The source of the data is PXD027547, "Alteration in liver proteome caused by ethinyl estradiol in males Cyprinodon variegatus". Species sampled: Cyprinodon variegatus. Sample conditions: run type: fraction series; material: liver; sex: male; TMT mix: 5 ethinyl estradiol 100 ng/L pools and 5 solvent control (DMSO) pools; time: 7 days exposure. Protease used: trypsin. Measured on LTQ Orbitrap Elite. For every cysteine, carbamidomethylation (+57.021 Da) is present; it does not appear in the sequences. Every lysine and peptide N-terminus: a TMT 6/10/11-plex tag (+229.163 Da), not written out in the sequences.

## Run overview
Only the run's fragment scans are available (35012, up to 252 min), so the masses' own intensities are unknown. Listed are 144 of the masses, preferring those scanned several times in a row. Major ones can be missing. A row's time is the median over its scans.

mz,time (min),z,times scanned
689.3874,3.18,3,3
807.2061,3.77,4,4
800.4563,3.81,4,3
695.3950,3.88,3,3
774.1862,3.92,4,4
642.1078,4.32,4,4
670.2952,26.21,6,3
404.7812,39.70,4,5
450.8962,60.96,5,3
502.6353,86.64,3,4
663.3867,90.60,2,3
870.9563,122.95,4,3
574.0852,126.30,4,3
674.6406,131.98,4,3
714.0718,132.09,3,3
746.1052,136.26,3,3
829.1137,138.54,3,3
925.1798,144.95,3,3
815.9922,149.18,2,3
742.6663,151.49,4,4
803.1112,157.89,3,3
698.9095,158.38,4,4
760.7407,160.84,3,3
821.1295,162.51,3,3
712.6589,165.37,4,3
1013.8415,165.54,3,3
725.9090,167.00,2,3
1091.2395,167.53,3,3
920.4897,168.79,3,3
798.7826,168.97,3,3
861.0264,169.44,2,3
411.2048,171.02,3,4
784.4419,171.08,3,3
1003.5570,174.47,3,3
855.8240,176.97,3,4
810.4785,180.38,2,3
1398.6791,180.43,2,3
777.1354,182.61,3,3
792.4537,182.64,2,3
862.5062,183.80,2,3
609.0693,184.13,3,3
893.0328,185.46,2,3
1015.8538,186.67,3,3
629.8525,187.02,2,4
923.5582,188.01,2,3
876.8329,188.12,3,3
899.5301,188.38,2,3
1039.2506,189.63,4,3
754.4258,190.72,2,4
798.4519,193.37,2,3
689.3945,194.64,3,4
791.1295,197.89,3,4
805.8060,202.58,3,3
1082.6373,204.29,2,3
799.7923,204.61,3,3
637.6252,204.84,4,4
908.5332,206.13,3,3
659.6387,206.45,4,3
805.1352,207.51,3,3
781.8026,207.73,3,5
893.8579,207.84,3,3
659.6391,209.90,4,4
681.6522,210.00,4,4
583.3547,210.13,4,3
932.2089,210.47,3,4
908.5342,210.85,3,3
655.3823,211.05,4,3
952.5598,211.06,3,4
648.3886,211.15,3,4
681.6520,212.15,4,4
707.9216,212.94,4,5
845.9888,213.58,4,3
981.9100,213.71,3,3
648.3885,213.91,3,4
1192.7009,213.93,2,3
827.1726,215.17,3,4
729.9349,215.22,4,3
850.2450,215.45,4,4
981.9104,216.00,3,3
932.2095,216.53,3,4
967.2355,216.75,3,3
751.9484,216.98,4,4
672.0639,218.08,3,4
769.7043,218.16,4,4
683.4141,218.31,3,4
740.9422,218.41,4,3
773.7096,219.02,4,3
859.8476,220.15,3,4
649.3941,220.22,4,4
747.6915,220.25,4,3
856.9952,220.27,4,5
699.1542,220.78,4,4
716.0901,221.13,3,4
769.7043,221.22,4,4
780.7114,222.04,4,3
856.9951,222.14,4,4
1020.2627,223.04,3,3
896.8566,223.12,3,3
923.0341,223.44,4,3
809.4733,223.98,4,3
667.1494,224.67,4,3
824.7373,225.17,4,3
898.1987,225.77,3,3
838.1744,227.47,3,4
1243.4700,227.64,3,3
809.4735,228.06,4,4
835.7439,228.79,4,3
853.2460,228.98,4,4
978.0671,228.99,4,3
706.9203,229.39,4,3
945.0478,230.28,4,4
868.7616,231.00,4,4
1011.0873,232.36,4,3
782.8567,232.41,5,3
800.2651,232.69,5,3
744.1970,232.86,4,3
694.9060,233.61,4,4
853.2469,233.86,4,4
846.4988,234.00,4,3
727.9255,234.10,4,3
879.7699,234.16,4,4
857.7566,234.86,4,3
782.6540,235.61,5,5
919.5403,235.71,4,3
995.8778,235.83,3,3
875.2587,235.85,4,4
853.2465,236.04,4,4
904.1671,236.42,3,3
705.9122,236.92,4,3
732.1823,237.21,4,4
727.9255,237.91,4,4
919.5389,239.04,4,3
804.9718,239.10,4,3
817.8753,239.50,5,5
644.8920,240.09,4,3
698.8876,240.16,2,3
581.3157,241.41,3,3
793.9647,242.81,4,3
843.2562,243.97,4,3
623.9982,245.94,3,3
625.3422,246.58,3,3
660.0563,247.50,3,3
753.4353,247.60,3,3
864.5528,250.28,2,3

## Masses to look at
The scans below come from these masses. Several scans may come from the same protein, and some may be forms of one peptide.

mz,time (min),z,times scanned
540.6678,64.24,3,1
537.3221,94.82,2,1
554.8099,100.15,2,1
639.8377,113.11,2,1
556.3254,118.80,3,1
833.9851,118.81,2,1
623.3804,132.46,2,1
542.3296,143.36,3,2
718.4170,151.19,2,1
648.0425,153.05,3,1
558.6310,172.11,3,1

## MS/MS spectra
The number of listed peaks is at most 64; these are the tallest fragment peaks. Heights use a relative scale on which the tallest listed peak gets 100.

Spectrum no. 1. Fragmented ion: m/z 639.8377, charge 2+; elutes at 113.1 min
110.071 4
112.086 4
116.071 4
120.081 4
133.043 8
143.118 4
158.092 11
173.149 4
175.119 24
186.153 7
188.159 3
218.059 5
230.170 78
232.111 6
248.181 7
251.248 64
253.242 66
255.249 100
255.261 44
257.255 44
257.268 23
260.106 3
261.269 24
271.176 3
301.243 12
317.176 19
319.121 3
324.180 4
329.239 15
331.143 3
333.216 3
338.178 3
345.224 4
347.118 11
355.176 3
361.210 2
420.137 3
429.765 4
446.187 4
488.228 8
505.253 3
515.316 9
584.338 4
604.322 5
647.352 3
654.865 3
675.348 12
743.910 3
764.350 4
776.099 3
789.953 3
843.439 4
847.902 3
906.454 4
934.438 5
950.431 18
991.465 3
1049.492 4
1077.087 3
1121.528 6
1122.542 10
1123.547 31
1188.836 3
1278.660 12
Annotated peaks: 112.086 Imm-R-17 | 133.043 Imm-C(cam) | 158.092 y1-17 | 175.119 y1 | 230.170 cleaved tag | 271.176 y2-17 | 301.243 a1 | 329.239 b1 | 345.224 y3 | 488.228 y4-17 | 505.253 y4 | 515.316 b2 | 604.322 y5 | 647.352 a3 | 675.348 b3 | 764.350 y6 | 906.454 a5 | 934.438 b5 | 950.431 y7 | 991.465 b6 | 1278.660 prec
Best hit: VWCVCGLR
Probability: 99%

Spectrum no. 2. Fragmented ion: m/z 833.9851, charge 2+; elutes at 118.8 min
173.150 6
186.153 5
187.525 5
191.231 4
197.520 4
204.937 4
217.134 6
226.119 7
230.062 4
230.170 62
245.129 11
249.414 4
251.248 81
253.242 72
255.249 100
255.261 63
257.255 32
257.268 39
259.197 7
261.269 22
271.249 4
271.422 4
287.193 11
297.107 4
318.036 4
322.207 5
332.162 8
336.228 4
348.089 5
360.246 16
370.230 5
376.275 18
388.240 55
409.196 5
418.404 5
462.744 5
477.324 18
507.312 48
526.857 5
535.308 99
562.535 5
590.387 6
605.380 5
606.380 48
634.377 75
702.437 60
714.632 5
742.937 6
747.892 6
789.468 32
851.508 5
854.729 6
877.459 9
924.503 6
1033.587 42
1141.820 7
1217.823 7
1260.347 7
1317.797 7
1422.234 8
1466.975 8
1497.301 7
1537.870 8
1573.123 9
Annotated peaks: 230.170 cleaved tag | 259.197 a1 | 287.193 b1 | 332.162 int PFS | 360.246 a2 | 370.230 b2-18 | 376.275 y1 | 388.240 b2 | 477.324 y2 | 507.312 a3 | 535.308 b3 | 605.380 y3 | 606.380 a4 | 634.377 b4 | 702.437 y4 | 789.468 y5 | 1033.587 y7
Best hit: GTFVPFSPQTK
Probability: 99%

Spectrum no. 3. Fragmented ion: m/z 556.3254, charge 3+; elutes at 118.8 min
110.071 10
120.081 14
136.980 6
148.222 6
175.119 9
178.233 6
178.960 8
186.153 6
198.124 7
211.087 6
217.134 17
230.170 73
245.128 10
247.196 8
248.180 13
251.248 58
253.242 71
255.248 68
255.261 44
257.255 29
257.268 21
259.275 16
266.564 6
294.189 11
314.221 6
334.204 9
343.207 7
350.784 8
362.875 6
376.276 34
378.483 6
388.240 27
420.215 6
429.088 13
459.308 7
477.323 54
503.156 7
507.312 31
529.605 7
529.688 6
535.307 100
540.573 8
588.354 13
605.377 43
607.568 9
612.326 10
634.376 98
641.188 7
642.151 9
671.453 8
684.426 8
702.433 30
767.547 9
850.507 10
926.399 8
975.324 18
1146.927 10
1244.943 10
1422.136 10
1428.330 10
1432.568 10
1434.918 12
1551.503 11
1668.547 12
Same neutral mass as scan 2, at another charge and at about the same time. Shared peaks include scan 2's b2, b3, b4, y1, y2, y3 and y4.
Annotated peaks: 120.081 Imm-F | 230.170 cleaved tag | 294.189 y3-18^2+ | 343.207 y4-17^2+ | 376.276 y1 | 388.240 b2 | 459.308 y2-18 | 477.323 y2 | 507.312 a3 | 535.307 b3 | 588.354 y3-17 | 605.377 y3 | 634.376 b4 | 684.426 y4-18 | 702.433 y4
Best hit: GTFVPFSPQTK
Probability: 99%

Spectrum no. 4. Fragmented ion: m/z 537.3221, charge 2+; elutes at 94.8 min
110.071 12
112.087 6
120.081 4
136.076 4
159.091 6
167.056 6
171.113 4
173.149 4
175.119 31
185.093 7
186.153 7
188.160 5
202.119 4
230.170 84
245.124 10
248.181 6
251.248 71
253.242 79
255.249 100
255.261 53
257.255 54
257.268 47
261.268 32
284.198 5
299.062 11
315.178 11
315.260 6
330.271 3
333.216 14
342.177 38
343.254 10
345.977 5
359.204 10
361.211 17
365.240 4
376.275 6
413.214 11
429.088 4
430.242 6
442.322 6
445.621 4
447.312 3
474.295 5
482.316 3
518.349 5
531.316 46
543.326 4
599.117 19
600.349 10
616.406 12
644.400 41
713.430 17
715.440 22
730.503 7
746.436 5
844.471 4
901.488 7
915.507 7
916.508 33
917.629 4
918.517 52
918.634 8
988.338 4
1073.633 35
Annotated peaks: 112.087 Imm-R-17 | 175.119 y1 | 230.170 cleaved tag | 245.124 y2-17 | 284.198 int LGL | 333.216 a1 | 342.177 y3-17 | 359.204 y3 | 361.211 b1 | 413.214 y4-17 | 430.242 y4 | 474.295 b2 | 531.316 b3 | 543.326 y5 | 600.349 y6 | 616.406 a4 | 644.400 b4 | 713.430 y7 | 715.440 b5 | 1073.633 prec
Best hit: MLGLAPSR
Probability: 99%

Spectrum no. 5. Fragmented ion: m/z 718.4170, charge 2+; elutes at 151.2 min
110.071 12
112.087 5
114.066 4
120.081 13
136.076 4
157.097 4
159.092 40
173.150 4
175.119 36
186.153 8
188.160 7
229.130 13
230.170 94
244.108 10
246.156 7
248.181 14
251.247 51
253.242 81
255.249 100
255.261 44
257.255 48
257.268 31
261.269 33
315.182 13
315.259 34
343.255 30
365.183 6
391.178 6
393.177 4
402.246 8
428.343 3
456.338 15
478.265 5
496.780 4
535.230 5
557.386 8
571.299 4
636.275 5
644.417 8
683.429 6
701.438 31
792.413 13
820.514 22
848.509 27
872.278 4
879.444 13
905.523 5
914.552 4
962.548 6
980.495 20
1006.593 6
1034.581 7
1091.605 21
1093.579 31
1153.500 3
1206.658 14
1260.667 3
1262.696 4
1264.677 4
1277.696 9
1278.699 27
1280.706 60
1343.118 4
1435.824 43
Annotated peaks: 112.087 Imm-R-17 | 120.081 Imm-F | 159.092 Imm-W | 175.119 y1 | 229.130 y2-17 | 230.170 cleaved tag | 246.156 y2 | 315.259 a1 | 343.255 b1 | 391.178 int GFW | 393.177 int TSGF | 402.246 y4 | 428.343 a2 | 456.338 b2 | 557.386 b3 | 571.299 y5-17 | 644.417 b4 | 683.429 b5-18 | 701.438 b5 | 792.413 y7 | 820.514 a6 | 848.509 b6 | 879.444 y8 | 980.495 y9 | 1006.593 a7 | 1034.581 b7 | 1091.605 b8 | 1093.579 y10 | 1435.824 prec
Best hit: LLTSGFWGVAR
Probability: 99%

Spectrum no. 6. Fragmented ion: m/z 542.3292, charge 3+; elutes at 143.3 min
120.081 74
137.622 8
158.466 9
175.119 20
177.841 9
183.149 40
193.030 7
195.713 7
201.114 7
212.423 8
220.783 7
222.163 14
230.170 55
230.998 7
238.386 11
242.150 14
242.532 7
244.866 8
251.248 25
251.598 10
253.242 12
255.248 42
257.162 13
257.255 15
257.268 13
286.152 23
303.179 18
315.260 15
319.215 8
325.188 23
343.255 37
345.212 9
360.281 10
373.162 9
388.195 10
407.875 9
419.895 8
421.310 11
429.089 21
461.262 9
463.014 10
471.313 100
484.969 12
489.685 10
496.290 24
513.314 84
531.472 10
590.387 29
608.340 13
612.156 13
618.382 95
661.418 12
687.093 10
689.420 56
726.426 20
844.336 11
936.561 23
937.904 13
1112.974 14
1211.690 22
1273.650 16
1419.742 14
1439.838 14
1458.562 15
Annotated peaks: 120.081 Imm-F | 175.119 y1 | 230.170 cleaved tag | 242.150 int LQ | 257.162 y4^2+ | 286.152 y2-17 | 303.179 y2 | 315.260 a1 | 325.188 int PLN | 343.255 b1 | 471.313 b2 | 496.290 y4-17 | 513.314 y4 | 590.387 a3 | 618.382 b3 | 689.420 b4 | 726.426 y6 | 936.561 y8
Best hit: IQFAPLNVPLQR
Probability: 99%

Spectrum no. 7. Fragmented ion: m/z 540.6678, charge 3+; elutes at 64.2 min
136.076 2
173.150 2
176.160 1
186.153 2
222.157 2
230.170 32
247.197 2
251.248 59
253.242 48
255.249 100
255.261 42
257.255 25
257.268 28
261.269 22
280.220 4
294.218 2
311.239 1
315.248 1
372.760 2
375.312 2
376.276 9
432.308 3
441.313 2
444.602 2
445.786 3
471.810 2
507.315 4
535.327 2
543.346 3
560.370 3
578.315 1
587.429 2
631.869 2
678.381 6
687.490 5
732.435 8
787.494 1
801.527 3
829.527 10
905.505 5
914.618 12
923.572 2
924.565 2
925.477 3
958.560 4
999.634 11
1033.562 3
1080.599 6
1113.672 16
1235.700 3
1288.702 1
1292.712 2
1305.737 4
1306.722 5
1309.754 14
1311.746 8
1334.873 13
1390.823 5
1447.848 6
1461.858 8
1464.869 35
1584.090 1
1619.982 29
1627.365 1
Annotated peaks: 230.170 cleaved tag | 294.218 b1^2+ | 376.276 y1 | 471.810 b5^2+ | 507.315 y2 | 587.429 b1 | 678.381 y4 | 687.490 a2 | 829.527 b4 | 905.505 y7 | 999.634 b6 | 1033.562 y8 | 1113.672 b7 | 1619.982 prec
Best hit: KQGGLGNMK
Probability: 90%

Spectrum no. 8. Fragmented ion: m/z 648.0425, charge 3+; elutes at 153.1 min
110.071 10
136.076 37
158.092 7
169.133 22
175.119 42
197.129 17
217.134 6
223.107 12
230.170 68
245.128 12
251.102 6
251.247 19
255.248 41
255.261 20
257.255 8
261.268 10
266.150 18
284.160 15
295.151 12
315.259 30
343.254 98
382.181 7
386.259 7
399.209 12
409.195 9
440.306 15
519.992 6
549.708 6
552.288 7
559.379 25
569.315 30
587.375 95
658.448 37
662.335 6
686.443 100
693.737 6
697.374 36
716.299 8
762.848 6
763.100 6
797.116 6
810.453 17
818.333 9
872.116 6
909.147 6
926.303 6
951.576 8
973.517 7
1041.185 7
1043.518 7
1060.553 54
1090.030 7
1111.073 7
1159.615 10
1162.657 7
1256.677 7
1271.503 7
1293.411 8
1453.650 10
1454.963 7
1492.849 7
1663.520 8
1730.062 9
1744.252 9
Annotated peaks: 110.071 Imm-H | 136.076 Imm-Y | 158.092 y1-17 | 169.133 int VP-28 | 175.119 y1 | 197.129 int VP | 217.134 int PF-28 | 223.107 int SY-28 | 230.170 cleaved tag | 245.128 int PF | 251.102 int SY | 266.150 int PVS-18 | 284.160 int PVS | 295.151 y2-17 | 315.259 a1 | 343.254 b1 | 382.181 y3-17 | 399.209 y3 | 440.306 b2 | 552.288 y5-17 | 559.379 a3 | 569.315 y5 | 587.375 b3 | 658.448 a4 | 686.443 b4 | 697.374 y6 | 810.453 y7 | 973.517 y8 | 1043.518 y9-17 | 1060.553 y9 | 1159.615 y10 | 1256.677 y11
Best hit: LPFVPVSYIQGLSHR
Probability: 99%

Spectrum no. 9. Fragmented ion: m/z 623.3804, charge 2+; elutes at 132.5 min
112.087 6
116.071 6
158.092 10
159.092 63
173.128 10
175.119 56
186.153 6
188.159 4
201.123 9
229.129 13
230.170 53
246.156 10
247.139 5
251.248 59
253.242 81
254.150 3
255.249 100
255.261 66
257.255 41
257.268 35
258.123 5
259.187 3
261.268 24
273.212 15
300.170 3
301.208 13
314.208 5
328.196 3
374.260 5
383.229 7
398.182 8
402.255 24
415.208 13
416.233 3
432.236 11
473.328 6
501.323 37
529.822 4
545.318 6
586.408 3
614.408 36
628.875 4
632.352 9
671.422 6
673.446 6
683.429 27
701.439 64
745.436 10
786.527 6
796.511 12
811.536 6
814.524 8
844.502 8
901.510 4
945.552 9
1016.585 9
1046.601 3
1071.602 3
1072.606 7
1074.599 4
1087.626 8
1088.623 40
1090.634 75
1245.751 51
Annotated peaks: 112.087 Imm-R-17 | 158.092 y1-17 | 159.092 Imm-W | 175.119 y1 | 229.129 y2-17 | 230.170 cleaved tag | 246.156 y2 | 273.212 a1 | 301.208 b1 | 314.208 int TVL | 374.260 a2 | 402.255 b2 | 415.208 y3-17 | 432.236 y3 | 473.328 a3 | 501.323 b3 | 545.318 y4 | 586.408 a4 | 614.408 b4 | 632.352 y5 | 673.446 a5 | 683.429 b5-18 | 701.439 b5 | 745.436 y6 | 786.527 a6 | 796.511 b6-18 | 814.524 b6 | 844.502 y7 | 945.552 y8 | 1245.751 prec
Best hit: ATVLSIWAR
Probability: 99%

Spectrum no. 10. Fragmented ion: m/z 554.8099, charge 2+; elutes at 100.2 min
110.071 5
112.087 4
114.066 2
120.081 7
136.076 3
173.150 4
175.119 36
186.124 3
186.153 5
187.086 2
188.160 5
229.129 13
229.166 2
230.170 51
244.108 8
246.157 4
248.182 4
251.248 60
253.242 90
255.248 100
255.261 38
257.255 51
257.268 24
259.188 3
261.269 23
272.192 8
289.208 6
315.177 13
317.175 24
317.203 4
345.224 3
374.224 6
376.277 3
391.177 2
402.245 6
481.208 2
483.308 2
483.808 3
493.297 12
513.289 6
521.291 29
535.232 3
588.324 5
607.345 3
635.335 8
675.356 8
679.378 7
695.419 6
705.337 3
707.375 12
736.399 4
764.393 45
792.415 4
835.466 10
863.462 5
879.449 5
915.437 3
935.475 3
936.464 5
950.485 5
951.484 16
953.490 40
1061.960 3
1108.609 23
Compared with scan 5, the neutral mass is about 327.21 Da lighter. The peaks in common include that scan's y1, y2, y4 and y7. Shifted by that mass: scan 5's b4 to 317.203 (b1 here), b5 to 374.224 (b2 here), b6 to 521.291 (b3 here), b7 to 707.375 (b4 here), b8 to 764.393 (b5 here).
Annotated peaks: 112.087 Imm-R-17 | 120.081 Imm-F | 175.119 y1 | 229.129 y2-17 | 230.170 cleaved tag | 246.157 y2 | 289.208 a1 | 317.203 b1 | 345.224 y3 | 374.224 b2 | 391.177 int GFW | 402.245 y4 | 493.297 a3 | 521.291 b3 | 588.324 y5 | 679.378 a4 | 707.375 b4 | 736.399 a5 | 764.393 b5 | 792.415 y7 | 835.466 a6 | 863.462 b6 | 1108.609 prec
Best hit: SGFWGVAR
Probability: 99%

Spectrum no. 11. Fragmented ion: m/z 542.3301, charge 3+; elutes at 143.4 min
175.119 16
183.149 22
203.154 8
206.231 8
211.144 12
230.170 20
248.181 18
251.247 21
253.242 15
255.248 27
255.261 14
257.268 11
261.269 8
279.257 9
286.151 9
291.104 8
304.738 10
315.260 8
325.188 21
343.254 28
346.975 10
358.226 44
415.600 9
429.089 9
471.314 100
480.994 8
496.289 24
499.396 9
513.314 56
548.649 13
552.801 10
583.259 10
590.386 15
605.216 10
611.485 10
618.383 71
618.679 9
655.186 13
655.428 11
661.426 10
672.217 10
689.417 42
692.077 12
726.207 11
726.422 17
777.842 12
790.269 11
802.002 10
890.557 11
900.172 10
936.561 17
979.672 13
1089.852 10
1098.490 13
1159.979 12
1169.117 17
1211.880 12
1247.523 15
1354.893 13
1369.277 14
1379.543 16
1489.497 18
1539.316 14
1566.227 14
The same precursor as scan 6 and at about the same time. Recurring here: scan 6's b1, b2, b3, b4, y1, y4, y6 and y8.
Annotated peaks: 175.119 y1 | 230.170 cleaved tag | 286.151 y2-17 | 315.260 a1 | 325.188 int PLN | 343.254 b1 | 471.314 b2 | 496.289 y4-17 | 513.314 y4 | 590.386 a3 | 618.383 b3 | 661.426 a4 | 689.417 b4 | 726.422 y6 | 936.561 y8
Best hit: IQFAPLNVPLQR
Probability: 99%

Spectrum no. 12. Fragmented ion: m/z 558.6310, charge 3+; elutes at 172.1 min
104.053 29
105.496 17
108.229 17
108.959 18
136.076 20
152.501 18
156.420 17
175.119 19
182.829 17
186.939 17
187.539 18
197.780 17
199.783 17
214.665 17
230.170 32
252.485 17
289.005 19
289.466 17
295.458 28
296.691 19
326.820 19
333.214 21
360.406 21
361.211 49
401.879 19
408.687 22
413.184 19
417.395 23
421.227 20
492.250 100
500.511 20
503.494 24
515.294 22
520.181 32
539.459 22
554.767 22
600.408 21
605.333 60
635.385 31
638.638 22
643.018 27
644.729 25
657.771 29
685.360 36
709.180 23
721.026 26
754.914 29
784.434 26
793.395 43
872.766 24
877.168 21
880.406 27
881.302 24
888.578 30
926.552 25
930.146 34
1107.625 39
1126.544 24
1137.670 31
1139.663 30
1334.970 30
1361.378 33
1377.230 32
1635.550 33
Annotated peaks: 104.053 Imm-M | 136.076 Imm-Y | 175.119 y1 | 230.170 cleaved tag | 333.214 a1 | 361.211 b1 | 492.250 b2 | 605.333 b3 | 685.360 y5 | 784.434 y6 | 793.395 b5
Best hit: MMLMGPVTVYFR
Probability: 95%

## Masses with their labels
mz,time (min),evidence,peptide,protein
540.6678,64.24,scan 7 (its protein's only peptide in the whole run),KQGGLGNMK,Peroxiredoxin-1 (A0A3Q2E1H5) (rests on one peptide)
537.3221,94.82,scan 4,MLGLAPSR,Calcium load-activated calcium channel (A0A3Q2E3I3)
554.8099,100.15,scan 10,SGFWGVAR,7-dehydrocholesterol reductase (A0A3Q2CTS2)
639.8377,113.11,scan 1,VWCVCGLR,Coatomer subunit beta' (A0A3Q2EGM5)
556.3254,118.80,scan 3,GTFVPFSPQTK,Coatomer subunit beta' (A0A3Q2EGM5)
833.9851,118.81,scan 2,GTFVPFSPQTK,Coatomer subunit beta' (A0A3Q2EGM5)
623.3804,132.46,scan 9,ATVLSIWAR,7-dehydrocholesterol reductase (A0A3Q2CTS2)
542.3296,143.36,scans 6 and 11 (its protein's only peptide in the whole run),IQFAPLNVPLQR,2-acylglycerol O-acyltransferase 2-A-like (A0A3Q2E194) (rests on one peptide)
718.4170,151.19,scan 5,LLTSGFWGVAR,7-dehydrocholesterol reductase (A0A3Q2CTS2)
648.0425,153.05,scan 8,LPFVPVSYIQGLSHR,Calcium load-activated calcium channel (A0A3Q2E3I3)
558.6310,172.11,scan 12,MMLMGPVTVYFR,Microsomal glutathione S-transferase 1 (A0A3Q2FFE9)

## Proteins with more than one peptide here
- Scans 1, 2 and 3: 2 peptides of Coatomer subunit beta' (A0A3Q2EGM5). These scans cover residues 274-281 and 847-857 of its 934 residues.
- Scans 4 and 8: 2 peptides of Calcium load-activated calcium channel (A0A3Q2E3I3). These scans cover residues 117-131 and 161-168 of its 188 residues.
- Scans 5, 9 and 10: 3 peptides of 7-dehydrocholesterol reductase (A0A3Q2CTS2). These scans cover residues 75-83 and 389-399 of its 470 residues.